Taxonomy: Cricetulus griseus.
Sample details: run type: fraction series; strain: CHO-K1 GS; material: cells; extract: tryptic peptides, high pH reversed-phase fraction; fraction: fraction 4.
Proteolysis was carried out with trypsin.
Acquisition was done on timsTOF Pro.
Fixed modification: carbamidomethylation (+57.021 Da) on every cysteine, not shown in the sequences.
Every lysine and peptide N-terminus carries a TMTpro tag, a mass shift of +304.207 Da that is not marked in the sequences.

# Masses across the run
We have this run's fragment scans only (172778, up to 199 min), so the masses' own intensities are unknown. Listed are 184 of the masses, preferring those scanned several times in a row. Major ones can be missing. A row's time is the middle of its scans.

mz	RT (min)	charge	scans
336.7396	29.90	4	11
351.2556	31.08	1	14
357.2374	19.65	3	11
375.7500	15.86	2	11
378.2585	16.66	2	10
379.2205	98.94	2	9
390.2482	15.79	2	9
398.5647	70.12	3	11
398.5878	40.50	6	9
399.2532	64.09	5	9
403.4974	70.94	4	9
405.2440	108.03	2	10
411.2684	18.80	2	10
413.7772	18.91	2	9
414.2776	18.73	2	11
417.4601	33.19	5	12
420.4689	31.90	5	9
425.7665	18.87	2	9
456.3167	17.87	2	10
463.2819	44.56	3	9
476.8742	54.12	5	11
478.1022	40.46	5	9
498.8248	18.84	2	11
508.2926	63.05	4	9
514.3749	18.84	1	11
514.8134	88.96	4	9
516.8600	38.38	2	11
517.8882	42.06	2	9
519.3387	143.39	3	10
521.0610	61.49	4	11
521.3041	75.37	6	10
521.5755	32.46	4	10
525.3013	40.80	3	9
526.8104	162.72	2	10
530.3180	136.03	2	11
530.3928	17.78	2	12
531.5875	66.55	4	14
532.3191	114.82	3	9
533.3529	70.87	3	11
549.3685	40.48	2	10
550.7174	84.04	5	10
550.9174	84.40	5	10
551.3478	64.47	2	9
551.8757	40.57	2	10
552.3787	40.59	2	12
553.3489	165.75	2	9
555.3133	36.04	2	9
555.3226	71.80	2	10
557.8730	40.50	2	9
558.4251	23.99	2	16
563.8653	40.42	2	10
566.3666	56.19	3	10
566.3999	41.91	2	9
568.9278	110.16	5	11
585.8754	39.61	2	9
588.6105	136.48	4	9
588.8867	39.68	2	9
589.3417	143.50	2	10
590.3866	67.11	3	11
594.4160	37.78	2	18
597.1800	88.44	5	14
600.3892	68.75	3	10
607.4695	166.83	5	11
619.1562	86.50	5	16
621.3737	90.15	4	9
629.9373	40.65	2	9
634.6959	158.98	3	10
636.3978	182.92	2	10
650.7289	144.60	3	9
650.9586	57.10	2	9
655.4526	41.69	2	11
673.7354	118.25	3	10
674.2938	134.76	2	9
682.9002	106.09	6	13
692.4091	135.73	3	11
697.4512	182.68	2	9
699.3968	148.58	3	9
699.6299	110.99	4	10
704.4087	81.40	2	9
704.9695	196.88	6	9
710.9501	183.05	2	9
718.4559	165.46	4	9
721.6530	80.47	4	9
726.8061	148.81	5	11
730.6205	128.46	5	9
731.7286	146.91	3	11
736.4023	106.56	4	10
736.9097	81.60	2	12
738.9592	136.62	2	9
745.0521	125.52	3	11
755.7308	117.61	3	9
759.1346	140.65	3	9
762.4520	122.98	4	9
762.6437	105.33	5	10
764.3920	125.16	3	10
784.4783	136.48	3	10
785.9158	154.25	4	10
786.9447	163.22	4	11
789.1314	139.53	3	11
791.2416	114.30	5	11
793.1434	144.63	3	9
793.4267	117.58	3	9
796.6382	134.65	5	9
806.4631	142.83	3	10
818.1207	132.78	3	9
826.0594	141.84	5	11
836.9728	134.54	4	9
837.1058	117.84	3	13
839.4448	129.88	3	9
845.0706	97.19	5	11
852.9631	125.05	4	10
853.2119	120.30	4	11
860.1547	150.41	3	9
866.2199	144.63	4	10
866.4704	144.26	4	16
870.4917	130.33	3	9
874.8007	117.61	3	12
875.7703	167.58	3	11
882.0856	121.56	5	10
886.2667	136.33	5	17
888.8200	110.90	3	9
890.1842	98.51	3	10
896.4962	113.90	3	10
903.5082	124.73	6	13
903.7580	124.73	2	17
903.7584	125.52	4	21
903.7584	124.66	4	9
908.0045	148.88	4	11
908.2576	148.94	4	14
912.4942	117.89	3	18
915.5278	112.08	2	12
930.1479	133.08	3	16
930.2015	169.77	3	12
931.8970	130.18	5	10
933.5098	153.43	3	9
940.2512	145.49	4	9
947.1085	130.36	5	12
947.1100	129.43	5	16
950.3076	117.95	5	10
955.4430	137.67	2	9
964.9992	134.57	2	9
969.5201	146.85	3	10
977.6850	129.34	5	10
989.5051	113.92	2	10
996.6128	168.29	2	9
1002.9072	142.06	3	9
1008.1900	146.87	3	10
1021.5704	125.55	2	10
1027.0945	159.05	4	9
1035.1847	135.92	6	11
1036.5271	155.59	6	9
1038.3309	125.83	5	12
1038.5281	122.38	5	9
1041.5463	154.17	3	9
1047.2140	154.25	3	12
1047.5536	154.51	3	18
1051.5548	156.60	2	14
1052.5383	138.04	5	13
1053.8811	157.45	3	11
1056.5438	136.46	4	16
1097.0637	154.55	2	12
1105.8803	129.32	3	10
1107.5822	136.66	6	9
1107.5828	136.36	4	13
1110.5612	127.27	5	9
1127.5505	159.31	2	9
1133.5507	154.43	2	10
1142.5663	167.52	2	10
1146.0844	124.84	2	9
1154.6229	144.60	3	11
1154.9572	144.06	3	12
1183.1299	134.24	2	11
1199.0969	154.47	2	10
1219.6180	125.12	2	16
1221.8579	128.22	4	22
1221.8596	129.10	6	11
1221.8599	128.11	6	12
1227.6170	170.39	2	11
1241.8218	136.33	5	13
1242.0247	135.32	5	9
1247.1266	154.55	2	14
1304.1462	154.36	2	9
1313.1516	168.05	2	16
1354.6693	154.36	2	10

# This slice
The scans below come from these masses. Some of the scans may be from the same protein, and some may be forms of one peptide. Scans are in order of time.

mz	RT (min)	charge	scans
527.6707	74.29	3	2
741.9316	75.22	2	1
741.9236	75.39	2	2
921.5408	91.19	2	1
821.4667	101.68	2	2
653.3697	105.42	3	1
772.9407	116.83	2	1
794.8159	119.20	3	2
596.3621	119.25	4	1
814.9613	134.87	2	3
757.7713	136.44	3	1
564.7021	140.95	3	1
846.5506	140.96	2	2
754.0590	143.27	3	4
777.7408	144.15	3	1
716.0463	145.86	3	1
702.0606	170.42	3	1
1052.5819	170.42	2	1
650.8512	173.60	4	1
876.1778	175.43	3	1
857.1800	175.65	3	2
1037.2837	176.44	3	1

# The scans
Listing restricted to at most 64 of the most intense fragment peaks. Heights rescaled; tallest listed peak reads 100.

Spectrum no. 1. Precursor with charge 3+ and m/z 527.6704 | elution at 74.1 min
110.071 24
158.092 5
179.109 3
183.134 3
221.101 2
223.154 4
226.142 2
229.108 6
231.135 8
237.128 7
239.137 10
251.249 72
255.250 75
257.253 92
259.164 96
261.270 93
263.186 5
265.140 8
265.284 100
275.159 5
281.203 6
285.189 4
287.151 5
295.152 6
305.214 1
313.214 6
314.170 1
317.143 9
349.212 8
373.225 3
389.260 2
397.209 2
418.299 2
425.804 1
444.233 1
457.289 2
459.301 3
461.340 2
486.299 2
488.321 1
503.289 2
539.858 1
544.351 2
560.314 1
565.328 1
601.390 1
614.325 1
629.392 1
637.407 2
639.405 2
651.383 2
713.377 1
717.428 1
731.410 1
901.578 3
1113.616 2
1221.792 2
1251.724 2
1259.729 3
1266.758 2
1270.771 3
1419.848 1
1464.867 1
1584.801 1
Peaks accounted for: y4 at 503.289, y6 +VE at 731.410, b1 +L at 418.299, b2²⁺ +K at 425.804, b4²⁺ +VE at 539.858, y1-NH3 at 158.092, y5-H2O at 614.325, intact tag at 305.214
Rank 1: LKVENTIR, high, 90%
Source protein: RNA polymerase-associated protein LEO1 (I79_000125, G3GRH6)

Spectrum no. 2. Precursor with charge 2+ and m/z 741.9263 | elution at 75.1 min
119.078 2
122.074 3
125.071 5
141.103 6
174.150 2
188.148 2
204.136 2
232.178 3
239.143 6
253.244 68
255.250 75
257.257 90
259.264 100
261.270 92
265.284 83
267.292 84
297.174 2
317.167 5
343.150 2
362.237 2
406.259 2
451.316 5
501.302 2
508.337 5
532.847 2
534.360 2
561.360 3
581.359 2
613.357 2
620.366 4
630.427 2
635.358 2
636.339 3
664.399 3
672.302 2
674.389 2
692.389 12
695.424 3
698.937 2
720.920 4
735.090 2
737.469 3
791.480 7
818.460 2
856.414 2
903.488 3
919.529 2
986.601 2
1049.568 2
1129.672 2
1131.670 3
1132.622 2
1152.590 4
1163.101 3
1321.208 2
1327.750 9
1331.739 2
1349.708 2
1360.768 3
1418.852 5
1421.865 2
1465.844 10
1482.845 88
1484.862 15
Peaks accounted for: y1 +K at 451.316, y2 +G at 508.337, y4 +PW at 791.480, y5 +Q at 919.529, b1 +T at 406.259, b4 +GTQ at 692.389, b4-H2O at 674.389, precursor at 1482.845
Rank 1: TGTQPWGK, high, 90%
Source protein: Protein deltex-1-like protein (H671_4g12325, A0A061I7J4)

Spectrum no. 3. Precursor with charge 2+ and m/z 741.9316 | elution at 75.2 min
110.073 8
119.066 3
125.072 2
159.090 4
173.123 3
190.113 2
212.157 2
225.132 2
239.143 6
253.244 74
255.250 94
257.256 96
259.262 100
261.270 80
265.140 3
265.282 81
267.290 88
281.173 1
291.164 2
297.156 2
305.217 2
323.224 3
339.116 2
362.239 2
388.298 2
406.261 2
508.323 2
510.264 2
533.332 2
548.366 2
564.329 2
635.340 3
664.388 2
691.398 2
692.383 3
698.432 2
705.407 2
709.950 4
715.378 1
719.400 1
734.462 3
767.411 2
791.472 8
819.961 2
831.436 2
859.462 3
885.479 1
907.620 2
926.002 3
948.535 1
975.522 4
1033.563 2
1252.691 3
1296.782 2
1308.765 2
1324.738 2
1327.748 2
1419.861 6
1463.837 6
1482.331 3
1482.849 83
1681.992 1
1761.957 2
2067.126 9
The same precursor as scan 2 and at about the same time. The peaks in common include that scan's b1, b4 and y4.
Peaks accounted for: y4 at 791.472, b1 +T at 406.261, b3 +GT at 564.329, b4 +Q at 692.383, b6 +PW at 975.522, precursor at 1482.849, immonium W at 159.090
Rank 1: TGTQPWGK, high, 90%
Source protein: Protein deltex-1-like protein (H671_4g12325, A0A061I7J4)

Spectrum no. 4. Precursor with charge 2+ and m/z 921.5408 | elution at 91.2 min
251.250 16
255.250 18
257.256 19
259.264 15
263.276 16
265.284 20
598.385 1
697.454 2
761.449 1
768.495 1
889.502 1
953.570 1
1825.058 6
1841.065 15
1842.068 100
Peaks accounted for: y2 +FK at 598.385, y3 +V at 697.454, y4 +A at 768.495, y6 +GQ at 953.570, b5 at 761.449, b6 +Q at 889.502, precursor at 1842.068
Rank 1: QGTGLQGQAVFK, high, 90%
Source protein: RNA polymerase-associated protein LEO1 (I79_000125, G3GRH6)

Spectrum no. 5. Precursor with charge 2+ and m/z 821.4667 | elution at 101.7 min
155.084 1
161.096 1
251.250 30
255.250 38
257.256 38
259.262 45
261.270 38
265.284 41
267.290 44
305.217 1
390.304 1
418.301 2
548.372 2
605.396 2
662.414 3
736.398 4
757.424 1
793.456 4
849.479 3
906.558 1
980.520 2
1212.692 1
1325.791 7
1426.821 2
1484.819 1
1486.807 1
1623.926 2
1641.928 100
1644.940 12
Peaks accounted for: y2 +PK at 548.372, y3 +G at 605.396, y4 +G at 662.414, y5 +M at 793.456, b1 +L at 418.301, b4 +CGT at 736.398, b5 +I at 849.479, b6 +M at 980.520, a1 at 390.304, precursor at 1641.928, intact tag at 305.217
Rank 1: LCGTIMGGPK, high, 90%
Source protein: Cathepsin B (Ctsb, G3H0L9)

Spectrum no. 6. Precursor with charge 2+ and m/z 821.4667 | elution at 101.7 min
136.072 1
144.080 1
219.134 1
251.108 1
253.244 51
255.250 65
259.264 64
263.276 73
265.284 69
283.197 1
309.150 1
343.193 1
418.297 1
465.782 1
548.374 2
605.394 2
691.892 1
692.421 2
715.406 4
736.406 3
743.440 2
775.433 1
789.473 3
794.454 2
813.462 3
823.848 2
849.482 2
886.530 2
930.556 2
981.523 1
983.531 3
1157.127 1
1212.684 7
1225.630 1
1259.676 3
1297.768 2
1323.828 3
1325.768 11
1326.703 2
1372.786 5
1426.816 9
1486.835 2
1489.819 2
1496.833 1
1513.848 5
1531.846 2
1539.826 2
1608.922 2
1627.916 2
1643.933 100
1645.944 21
Same precursor as scan 5 and at about the same time. The peaks in common include scan 5's b1, b4, b5, y2 and y3.
Peaks accounted for: y2 +PK at 548.374, y3 +G at 605.394, b1 +L at 418.297, b4 +CGT at 736.406, b5 +I at 849.482
Rank 1: LCGTIMGGPK, high, 90%
Source protein: Cathepsin B (Ctsb, G3H0L9)

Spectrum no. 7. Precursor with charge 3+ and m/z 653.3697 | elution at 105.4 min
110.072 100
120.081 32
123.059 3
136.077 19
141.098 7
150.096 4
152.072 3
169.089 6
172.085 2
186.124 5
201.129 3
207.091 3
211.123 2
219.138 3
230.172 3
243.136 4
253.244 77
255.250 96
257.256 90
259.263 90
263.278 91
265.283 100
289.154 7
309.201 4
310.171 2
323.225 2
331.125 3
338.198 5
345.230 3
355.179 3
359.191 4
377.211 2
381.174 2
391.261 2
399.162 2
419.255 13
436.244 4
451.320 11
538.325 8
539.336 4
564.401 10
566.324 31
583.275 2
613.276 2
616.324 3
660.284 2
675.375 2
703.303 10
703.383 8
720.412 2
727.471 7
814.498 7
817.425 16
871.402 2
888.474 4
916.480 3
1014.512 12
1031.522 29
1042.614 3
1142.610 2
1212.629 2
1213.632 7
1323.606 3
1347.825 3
Peaks accounted for: y1 +K at 451.320, y2 +L at 564.401, y3 +Y at 727.471, y4 +S at 814.498, y6 +DI at 1042.614, b1 +N at 419.255, b2 +F at 566.324, b3 +H at 703.383, b4 +N at 817.425, b5 +V at 916.480, b6 +D at 1031.522, b8²⁺ +IS at 616.324, b6-NH3 at 1014.512, b8-H2O at 1213.632, a1 at 391.261, a2 at 538.325, immonium H at 110.072, immonium F at 120.081, immonium Y at 136.077
Rank 1: NFHNVDISYLK, very high, 99%
Source protein: Cathepsin B (Ctsb, G3H0L9)

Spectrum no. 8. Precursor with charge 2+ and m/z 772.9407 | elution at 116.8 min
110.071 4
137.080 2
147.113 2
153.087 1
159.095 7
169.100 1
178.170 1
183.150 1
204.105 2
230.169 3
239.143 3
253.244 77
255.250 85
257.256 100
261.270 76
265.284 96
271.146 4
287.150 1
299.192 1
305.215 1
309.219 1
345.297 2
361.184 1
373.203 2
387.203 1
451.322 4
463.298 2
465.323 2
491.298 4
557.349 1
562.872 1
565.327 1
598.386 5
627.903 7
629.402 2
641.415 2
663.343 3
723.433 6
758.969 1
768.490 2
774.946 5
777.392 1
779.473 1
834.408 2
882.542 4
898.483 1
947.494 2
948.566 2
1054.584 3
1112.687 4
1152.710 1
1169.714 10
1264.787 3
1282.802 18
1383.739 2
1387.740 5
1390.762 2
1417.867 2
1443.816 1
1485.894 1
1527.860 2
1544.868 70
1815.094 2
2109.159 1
Peaks accounted for: y1 +K at 451.322, y2 +F at 598.386, y4 +GL at 768.490, y5 +N at 882.542, y7 +GD at 1054.584, b1 +W at 491.298, b3 +GD at 663.343, b4 +N at 777.392, b5 +G at 834.408, b6 +L at 947.494, a1 at 463.298, precursor at 1544.868, intact tag at 305.215
Rank 1: WGDNGLFK, moderate, 80%
Source protein: Cathepsin B (Ctsb, G3H0L9), if the peptide is right

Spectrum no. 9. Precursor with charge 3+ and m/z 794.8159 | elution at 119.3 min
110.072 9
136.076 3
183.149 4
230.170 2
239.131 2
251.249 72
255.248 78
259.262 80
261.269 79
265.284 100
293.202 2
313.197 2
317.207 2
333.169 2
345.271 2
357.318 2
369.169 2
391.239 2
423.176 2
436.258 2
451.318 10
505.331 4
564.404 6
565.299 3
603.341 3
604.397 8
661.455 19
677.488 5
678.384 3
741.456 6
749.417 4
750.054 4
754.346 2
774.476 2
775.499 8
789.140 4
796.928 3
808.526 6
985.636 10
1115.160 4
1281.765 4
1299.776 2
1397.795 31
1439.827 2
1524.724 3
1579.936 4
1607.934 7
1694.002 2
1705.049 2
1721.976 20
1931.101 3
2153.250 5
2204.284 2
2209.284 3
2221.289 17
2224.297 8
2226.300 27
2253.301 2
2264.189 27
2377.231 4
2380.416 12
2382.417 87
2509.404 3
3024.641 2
Peaks accounted for: y1 +K at 451.318, y2 +I at 564.404, y3 +P at 661.455, y4 +N at 775.499, y6 +PL at 985.636, y10 at 1705.049, b1 +M at 436.258, b2 +E at 565.299, b3 +I at 678.384, b4 +A at 749.417, b7 +TKD at 1397.795, b9 +PL at 1607.934, b10 +N at 1721.976, a9 at 1579.936, precursor-NH3³⁺ at 789.140, precursor at 2382.417
Rank 1: MEIATKDPLNPIK, very high, 99%
Source protein: a variant or close relative of inorganic diphosphatase (I79_006047, G3H6S8)

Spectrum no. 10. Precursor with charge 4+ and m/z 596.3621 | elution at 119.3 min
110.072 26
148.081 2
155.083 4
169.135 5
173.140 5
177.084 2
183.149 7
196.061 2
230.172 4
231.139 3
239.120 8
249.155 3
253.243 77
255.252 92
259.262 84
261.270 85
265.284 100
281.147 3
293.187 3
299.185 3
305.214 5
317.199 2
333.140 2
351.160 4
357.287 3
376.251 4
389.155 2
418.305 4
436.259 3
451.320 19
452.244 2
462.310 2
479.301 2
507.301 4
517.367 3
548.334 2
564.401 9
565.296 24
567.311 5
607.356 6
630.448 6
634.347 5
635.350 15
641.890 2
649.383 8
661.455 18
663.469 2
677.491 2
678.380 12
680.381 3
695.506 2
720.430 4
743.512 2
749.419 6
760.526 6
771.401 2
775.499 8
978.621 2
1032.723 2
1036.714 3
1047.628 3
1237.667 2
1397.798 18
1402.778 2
The same neutral mass as scan 9, at another charge and at about the same time. Recurring here: scan 9's b2, b3, b4, b7, y1, y2, y3 and y4.
Peaks accounted for: y1 +K at 451.320, y2 +I at 564.401, y3 +P at 661.455, y4 +N at 775.499, b1 +M at 436.259, b2 +E at 565.296, b3 +I at 678.380, b4 +A at 749.419, b6²⁺ +TK at 641.890, b7 +D at 1397.798, intact tag at 305.214
Rank 1: MEIATKDPLNPIK, very high, 99%
Source protein: a variant or close relative of inorganic diphosphatase (I79_006047, G3H6S8)

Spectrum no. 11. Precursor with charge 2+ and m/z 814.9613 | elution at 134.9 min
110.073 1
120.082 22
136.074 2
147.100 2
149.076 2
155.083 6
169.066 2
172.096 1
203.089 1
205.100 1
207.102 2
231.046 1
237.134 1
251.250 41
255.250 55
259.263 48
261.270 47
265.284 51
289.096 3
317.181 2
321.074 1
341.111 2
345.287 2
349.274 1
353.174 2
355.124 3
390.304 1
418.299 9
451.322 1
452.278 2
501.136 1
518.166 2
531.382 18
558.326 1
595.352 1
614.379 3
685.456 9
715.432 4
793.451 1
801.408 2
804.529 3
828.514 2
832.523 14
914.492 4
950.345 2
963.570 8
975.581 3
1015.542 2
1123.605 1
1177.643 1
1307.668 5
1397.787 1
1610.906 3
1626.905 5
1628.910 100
Peaks accounted for: y1 +K at 451.322, y2 +Y at 614.379, y3 +T at 715.432, y4 +L at 828.514, y5 +F at 975.581, y7 +SD at 1177.643, b1 +F at 452.278, b4 +SDF at 801.408, b5 +L at 914.492, b6 +T at 1015.542, precursor at 1628.910, immonium F at 120.082, immonium Y at 136.074
Rank 1: FSDFLTYK, high, 85%
Source protein: Cathepsin B (Ctsb, G3H0L9)

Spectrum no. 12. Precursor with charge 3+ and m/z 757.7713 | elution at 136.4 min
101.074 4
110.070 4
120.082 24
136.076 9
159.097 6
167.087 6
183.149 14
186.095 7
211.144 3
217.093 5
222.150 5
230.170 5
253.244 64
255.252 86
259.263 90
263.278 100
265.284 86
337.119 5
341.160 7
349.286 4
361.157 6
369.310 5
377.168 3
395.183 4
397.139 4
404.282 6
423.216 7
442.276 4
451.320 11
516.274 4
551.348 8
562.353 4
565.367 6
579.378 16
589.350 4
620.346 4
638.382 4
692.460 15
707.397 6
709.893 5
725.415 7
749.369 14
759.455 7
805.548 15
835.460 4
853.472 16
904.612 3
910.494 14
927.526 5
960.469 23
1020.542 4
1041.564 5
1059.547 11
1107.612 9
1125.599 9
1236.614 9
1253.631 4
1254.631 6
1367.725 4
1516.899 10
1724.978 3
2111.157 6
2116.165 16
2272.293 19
Peaks accounted for: y1 +K at 451.320, y2 +Q at 579.378, y3 +L at 692.460, y4 +L at 805.548, y5 +V at 904.612, b1 +V at 404.282, b2 +F at 551.348, b3 +S at 638.382, b4 +S at 725.415, b5 +Q at 853.472, b6 +G at 910.494, b9 +QSE at 1254.631, b10 +L at 1367.725, y2-NH3 at 562.353, y7-NH3²⁺ at 565.367, b4-H2O at 707.397, b5-H2O at 835.460, b7-H2O at 1020.542, b9-H2O at 1236.614, immonium F at 120.082
Rank 1: VFSSQGQSELVLLQK, high, 90%
Source protein: eIF5-mimic protein 1 (Bzw2, A0A3L7HHZ8)

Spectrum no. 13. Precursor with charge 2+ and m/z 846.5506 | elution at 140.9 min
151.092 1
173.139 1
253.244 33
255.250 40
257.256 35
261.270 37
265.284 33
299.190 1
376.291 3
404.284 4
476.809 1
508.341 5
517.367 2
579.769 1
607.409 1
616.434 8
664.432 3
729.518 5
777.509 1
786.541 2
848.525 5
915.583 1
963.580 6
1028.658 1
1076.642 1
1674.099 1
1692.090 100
Peaks accounted for: y2 +GK at 508.341, y3 +V at 607.409, y4 +G at 664.432, y5 +L at 777.509, y7 +GE at 963.580, b1 +V at 404.284, b2 +L at 517.367, b3 +V at 616.434, b4 +I at 729.518, b5 +G at 786.541, b6 +E at 915.583, b7 +L at 1028.658, a1 at 376.291, precursor at 1692.090
Rank 1: VLVIGELGVGK, high, 90%
Source protein: Ras-related protein Rab (Rab32, G3I7B3)

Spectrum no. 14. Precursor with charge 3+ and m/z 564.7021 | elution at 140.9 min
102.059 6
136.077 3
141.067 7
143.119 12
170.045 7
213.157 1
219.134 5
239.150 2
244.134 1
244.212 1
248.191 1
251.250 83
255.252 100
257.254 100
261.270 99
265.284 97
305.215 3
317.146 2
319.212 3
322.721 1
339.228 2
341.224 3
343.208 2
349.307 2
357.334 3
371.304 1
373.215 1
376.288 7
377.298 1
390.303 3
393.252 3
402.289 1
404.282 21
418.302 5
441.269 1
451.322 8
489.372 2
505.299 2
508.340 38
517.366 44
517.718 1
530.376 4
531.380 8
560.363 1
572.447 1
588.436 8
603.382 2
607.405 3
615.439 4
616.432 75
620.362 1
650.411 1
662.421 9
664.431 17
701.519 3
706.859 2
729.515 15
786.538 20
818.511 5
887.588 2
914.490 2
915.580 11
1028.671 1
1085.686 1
Same neutral mass as scan 13, at another charge and at about the same time. The peaks in common include scan 13's b3, b4, b5, b6, b7, y2, y3 and y4.
Peaks accounted for: y1 +K at 451.322, y2 +G at 508.340, y3 +V at 607.405, y4 +G at 664.431, b1 +V at 404.282, b2 +L at 517.366, b3 +V at 616.432, b4 +I at 729.515, b5 +G at 786.538, b6 +E at 915.580, b7 +L at 1028.671, b8 +G at 1085.686, a1 at 376.288, a2 at 489.372, a3 at 588.436, a4 at 701.519, a6 at 887.588, intact tag at 305.215
Rank 1: VLVIGELGVGK, very high, 99%
Source protein: Ras-related protein Rab (Rab32, G3I7B3)

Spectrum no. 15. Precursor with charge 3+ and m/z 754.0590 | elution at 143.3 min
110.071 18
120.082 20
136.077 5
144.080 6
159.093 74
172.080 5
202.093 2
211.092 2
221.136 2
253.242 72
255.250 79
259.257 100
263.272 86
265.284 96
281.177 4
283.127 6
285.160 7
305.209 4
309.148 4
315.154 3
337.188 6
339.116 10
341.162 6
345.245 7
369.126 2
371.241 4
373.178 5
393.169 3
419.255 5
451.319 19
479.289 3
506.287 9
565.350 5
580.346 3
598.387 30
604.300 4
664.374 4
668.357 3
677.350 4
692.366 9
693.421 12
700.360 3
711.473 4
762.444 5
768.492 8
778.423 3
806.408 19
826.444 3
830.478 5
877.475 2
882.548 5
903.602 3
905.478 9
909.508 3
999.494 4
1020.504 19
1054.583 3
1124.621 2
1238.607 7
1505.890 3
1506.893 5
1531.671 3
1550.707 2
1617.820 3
Peaks accounted for: y1 +K at 451.319, y2 +F at 598.387, y3 +L at 711.473, y4 +G at 768.492, y7 +GDN at 1054.583, b1 +N at 419.255, b2 +S at 506.287, b3 +W at 692.366, b4 +N at 806.408, b5 +V at 905.478, b6 +D at 1020.504, a3 at 664.374, immonium F at 120.082, immonium W at 159.093
Rank 1: NSWNVDWGDNGLFK, very high, 99%
Source protein: Cathepsin B (Ctsb, G3H0L9)

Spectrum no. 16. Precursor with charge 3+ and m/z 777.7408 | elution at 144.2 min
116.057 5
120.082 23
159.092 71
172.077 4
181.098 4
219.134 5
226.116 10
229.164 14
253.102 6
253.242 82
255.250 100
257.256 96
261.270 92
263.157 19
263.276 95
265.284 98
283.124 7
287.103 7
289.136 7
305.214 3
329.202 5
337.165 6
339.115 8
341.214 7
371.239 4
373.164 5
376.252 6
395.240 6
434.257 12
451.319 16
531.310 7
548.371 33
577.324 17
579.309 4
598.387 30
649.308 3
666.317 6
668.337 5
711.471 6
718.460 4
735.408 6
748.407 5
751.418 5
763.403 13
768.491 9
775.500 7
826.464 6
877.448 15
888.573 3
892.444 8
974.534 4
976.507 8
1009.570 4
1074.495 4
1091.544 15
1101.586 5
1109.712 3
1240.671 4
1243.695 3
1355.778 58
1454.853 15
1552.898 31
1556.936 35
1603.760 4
Compared with scan 15, this peptide measures about 71.05 Da heavier. The peaks in common include scan 15's y1, y2, y3 and y4. Moved by the same mass: scan 15's b2 to 577.324 (b3 here), b3 to 763.403 (b4 here), b4 to 877.448 (b5 here), b5 to 976.507 (b6 here), b6 to 1091.544 (b7 here).
Peaks accounted for: y1 +K at 451.319, y2 +F at 598.387, y3 +L at 711.471, y4 +G at 768.491, y8 at 1240.671, b1 +A at 376.252, b3 +NS at 577.324, b4 +W at 763.403, b5 +N at 877.448, b6 +V at 976.507, b7 +D at 1091.544, a4 at 735.408, immonium F at 120.082, immonium W at 159.092, intact tag at 305.214
Rank 1: ANSWNVDWGDNGLFK, very high, 98%
Source protein: Cathepsin B (Ctsb, G3H0L9)

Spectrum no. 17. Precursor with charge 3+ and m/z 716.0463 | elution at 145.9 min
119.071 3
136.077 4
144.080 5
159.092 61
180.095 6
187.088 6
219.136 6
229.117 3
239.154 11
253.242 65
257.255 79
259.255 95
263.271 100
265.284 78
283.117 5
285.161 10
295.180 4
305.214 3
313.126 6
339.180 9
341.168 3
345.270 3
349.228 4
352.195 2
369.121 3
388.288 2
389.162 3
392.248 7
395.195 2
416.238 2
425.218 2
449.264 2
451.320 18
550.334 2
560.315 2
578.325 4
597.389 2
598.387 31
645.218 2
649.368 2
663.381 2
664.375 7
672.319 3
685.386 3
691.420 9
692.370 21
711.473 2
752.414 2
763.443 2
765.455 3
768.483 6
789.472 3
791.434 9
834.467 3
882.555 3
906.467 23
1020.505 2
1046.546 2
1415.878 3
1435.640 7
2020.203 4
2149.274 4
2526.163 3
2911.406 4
Relative to scan 15, this peptide measures about 114.04 Da lighter. Shared peaks include scan 15's y1, y2, y3 and y4. Moved by the same mass: scan 15's b2 to 392.248 (b1 here), b3 to 578.325 (b2 here), b4 to 692.370 (b3 here), b5 to 791.434 (b4 here), b6 to 906.467 (b5 here).
Peaks accounted for: y1 +K at 451.320, y2 +F at 598.387, y3 +L at 711.473, y4 +G at 768.483, b1 +S at 392.248, b2 +W at 578.325, b3 +N at 692.370, b4 +V at 791.434, b5 +D at 906.467, b10 at 1435.640, b2-H2O at 560.315, a2 at 550.334, a3 at 664.375, a4 at 763.443, immonium W at 159.092, intact tag at 305.214
Rank 1: SWNVDWGDNGLFK, very high, 99%
Source protein: Cathepsin B (Ctsb, G3H0L9)

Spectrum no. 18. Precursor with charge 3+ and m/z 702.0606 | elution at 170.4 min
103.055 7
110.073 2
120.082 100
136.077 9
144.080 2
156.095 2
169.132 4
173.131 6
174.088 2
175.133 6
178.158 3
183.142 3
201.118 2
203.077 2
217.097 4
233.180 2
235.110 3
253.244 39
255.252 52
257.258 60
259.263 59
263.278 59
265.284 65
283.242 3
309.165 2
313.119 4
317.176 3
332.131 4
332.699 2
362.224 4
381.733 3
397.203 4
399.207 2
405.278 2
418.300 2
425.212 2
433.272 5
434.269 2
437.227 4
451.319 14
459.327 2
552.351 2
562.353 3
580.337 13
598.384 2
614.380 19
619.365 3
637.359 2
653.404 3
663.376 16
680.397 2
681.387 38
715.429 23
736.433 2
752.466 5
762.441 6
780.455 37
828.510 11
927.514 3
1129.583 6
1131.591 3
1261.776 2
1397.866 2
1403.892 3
Against scan 11, the neutral mass is about 475.25 Da heavier. Shared peaks include that scan's y1, y2, y3 and y4.
Peaks accounted for: y1 +K at 451.319, y2 +Y at 614.380, y3 +T at 715.429, y4 +L at 828.510, b2 +GA at 433.272, b3 +F at 580.337, b4 +T at 681.387, b5 +V at 780.455, b8 +FSD at 1129.583, b4-H2O at 663.376, b5-H2O at 762.441, a2 at 405.278, immonium F at 120.082, immonium Y at 136.077
Rank 1: GAFTVFSDFLTYK, very high, 99%
Source protein: Cathepsin B (Ctsb, G3H0L9)

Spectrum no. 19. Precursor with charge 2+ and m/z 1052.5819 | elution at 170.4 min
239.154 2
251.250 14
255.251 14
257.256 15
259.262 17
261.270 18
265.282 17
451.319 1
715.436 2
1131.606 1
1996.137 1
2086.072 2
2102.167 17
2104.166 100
Peaks accounted for: y1 +K at 451.319, y3 +TY at 715.436, precursor at 2104.166
Rank 1: GAFTVFSDFLTYK, low, 60%
Source protein: Cathepsin B (Ctsb, G3H0L9), if the peptide is right

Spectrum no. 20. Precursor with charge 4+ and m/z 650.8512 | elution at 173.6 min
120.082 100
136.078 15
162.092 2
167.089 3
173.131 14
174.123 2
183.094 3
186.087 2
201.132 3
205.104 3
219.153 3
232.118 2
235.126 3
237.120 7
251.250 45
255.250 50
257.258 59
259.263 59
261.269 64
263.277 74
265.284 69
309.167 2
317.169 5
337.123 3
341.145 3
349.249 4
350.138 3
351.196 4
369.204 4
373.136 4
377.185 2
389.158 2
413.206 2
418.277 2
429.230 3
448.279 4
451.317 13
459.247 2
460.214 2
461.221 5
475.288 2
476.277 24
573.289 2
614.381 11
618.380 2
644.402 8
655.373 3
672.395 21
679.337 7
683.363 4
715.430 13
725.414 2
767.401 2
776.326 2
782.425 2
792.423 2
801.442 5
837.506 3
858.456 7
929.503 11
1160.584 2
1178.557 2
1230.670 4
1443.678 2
Compared with scan 18, this peptide measures about 496.22 Da heavier. Shared peaks include that scan's y1, y2 and y3. Shifted by that mass: scan 18's b2 to 929.503 (b7 here).
Peaks accounted for: y1 +K at 451.317, y2 +Y at 614.381, y3 +T at 715.430, b2 +NG at 476.277, b4 +PV at 672.395, b5 +E at 801.442, b6 +G at 858.456, b7 +A at 929.503, b2-NH3 at 459.247, b4-NH3 at 655.373, b9-NH3 at 1160.584, a2 at 448.279, a4 at 644.402, immonium F at 120.082, immonium Y at 136.078
Rank 1: NGPVEGAFTVFSDFLTYK, high, 90%
Source protein: Cathepsin B (Ctsb, G3H0L9)

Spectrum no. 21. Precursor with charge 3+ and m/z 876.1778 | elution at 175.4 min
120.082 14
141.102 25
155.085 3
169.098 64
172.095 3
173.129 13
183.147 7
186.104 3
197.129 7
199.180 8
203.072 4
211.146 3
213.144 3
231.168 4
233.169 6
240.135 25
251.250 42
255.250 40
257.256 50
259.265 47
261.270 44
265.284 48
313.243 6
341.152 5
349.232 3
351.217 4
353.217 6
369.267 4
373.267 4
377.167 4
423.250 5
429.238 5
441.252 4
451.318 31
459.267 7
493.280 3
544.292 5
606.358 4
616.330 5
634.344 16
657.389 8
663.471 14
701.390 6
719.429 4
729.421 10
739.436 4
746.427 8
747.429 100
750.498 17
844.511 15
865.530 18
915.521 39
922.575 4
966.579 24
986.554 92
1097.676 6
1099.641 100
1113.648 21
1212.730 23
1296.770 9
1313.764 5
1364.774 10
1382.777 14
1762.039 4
Peaks accounted for: y1 +K at 451.318, y3 +LV at 663.471, y4 +S at 750.498, y5 +D at 865.530, y6 +T at 966.579, y7 +F at 1113.648, y9²⁺ +SL at 657.389, b4 at 634.344, b5 +L at 747.429, b7 +PA at 915.521, b8 +A at 986.554, b9 +I at 1099.641, b10 +L at 1212.730, b11 +T at 1313.764, b4-H2O at 616.330, b5-H2O at 729.421, b12-H2O at 1382.777, int(PA-CO) at 141.102, int(PA) at 169.098, int(PAA) at 240.135, int(LPAA) at 353.217, immonium F at 120.082
Rank 1: GNGTLPAAILTSLFTDSLVK, very high, 99%
Source protein: eIF5-mimic protein 1 (Bzw2, A0A3L7HHZ8)

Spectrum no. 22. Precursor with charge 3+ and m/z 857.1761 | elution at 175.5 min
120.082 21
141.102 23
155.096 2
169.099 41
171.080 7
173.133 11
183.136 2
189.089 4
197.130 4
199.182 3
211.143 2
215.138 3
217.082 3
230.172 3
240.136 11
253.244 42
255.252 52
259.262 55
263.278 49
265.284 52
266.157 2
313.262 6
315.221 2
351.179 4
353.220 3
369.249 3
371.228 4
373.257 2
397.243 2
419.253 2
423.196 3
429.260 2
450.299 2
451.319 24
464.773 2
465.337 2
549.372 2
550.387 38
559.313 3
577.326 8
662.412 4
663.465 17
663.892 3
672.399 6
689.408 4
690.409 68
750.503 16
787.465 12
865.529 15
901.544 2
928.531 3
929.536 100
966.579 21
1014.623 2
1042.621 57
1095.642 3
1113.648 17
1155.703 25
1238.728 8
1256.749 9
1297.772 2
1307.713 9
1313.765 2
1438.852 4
Relative to scan 21, this peptide measures about 57.01 Da lighter. Shared peaks include that scan's y1, y3, y4, y5, y6 and y7. Moved by the same mass: scan 21's b4 to 577.326 (b3 here), b5 to 690.409 (b4 here), b8 to 929.536 (b7 here), b9 to 1042.621 (b8 here), b10 to 1155.703 (b9 here).
Peaks accounted for: y1 +K at 451.319, y2 +V at 550.387, y3 +L at 663.465, y4 +S at 750.503, y5 +D at 865.529, y6 +T at 966.579, y7 +F at 1113.648, y9 +SL at 1313.765, b1 +N at 419.253, b3 +GT at 577.326, b4 +L at 690.409, b5 +P at 787.465, b7 +AA at 929.536, b8 +I at 1042.621, b9 +L at 1155.703, b10 +T at 1256.749, y7-H2O at 1095.642, b3-H2O at 559.313, b4-H2O at 672.399, b12-H2O at 1438.852, a4 at 662.412, a7 at 901.544, a8 at 1014.623, int(TL-H2O) at 197.130, int(LP) at 211.143, int(TL) at 215.138, int(TD) at 217.082, int(PAA) at 240.136, int(LPAA) at 353.220, int(AAIL) at 369.249, immonium F at 120.082
Rank 1: NGTLPAAILTSLFTDSLVK, very high, 99%
Source protein: eIF5-mimic protein 1 (Bzw2, A0A3L7HHZ8)

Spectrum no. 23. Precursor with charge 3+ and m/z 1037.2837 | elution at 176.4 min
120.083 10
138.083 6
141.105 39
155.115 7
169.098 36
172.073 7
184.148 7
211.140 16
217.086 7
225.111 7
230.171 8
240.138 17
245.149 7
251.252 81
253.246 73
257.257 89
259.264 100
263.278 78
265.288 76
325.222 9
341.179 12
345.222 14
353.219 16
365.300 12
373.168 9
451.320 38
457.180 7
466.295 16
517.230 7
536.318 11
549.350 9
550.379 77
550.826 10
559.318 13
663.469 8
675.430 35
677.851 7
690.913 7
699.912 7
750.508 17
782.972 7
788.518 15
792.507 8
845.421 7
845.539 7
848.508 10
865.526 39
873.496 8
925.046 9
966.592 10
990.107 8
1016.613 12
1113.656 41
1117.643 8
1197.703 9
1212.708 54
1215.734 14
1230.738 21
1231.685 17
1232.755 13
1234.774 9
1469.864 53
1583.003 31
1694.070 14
Relative to scan 21, the neutral mass is about 483.32 Da heavier. Shared peaks include that scan's y1, y3, y4, y5, y6 and y7. Moved by the same mass: scan 21's b4 to 1117.643 (b9 here), b5 to 1230.738 (b10 here), b8 to 1469.864 (b13 here).
Peaks accounted for: y1 +K at 451.320, y2 +V at 550.379, y3 +L at 663.469, y4 +S at 750.508, y5 +D at 865.526, y6 +T at 966.592, y7 +F at 1113.656, b4 at 675.430, b5 +L at 788.518, b6 +G at 845.539, b8 +NG at 1016.613, b9 +T at 1117.643, b10 +L at 1230.738, b13 +PAA at 1469.864, y5-NH3 at 848.508, b10-H2O at 1212.708, int(LPAA) at 353.219, immonium F at 120.083
Rank 1: SGILLGNGTLPAAILTSLFTDSLVK, very high, 99%
Source protein: eIF5-mimic protein 1 (Bzw2, A0A3L7HHZ8)

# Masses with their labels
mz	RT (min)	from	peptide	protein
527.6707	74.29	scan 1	LKVENTIR	RNA polymerase-associated protein LEO1 (G3GRH6)
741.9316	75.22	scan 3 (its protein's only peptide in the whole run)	TGTQPWGK	Protein deltex-1-like protein (A0A061I7J4) (rests on one peptide)
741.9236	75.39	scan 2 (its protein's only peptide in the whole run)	TGTQPWGK	Protein deltex-1-like protein (A0A061I7J4) (rests on one peptide)
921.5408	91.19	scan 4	QGTGLQGQAVFK	RNA polymerase-associated protein LEO1 (G3GRH6)
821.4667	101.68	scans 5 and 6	LCGTIMGGPK	Ctsb
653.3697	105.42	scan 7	NFHNVDISYLK	Ctsb
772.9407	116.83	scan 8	WGDNGLFK (uncertain)	Ctsb, if the peptide is right
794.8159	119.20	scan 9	MEIATKDPLNPIK	a variant or close relative of inorganic diphosphatase (G3H6S8)
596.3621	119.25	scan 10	MEIATKDPLNPIK	a variant or close relative of inorganic diphosphatase (G3H6S8)
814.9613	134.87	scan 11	FSDFLTYK	Ctsb
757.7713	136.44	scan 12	VFSSQGQSELVLLQK	Bzw2
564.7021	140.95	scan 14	VLVIGELGVGK	Rab32
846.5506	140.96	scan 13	VLVIGELGVGK	Rab32
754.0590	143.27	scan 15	NSWNVDWGDNGLFK	Ctsb
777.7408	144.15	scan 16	ANSWNVDWGDNGLFK	Ctsb
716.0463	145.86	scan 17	SWNVDWGDNGLFK	Ctsb
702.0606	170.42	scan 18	GAFTVFSDFLTYK	Ctsb
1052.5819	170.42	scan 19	GAFTVFSDFLTYK (uncertain)	Ctsb, if the peptide is right
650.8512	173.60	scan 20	NGPVEGAFTVFSDFLTYK	Ctsb
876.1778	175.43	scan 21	GNGTLPAAILTSLFTDSLVK	Bzw2
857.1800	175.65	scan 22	NGTLPAAILTSLFTDSLVK	Bzw2
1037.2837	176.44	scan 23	SGILLGNGTLPAAILTSLFTDSLVK	Bzw2

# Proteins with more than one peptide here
- Scans 1 and 4: 2 peptides of RNA polymerase-associated protein LEO1 (I79_000125, G3GRH6). These scans cover residues 257-264 and 318-329 of its 760 residues.
- Scans 5, 6, 7, 11, 15, 16, 17, 18 and 20: 8 peptides of Cathepsin B (Ctsb, G3H0L9). These scans cover residues 46-56, 58-67, 246-263 and 297-311 of its 339 residues. Scans 8 and 19 may belong here too.
- Scans 12, 21, 22 and 23: 4 peptides of eIF5-mimic protein 1 (Bzw2, A0A3L7HHZ8). These scans cover residues 155-179 and 331-345 of its 419 residues.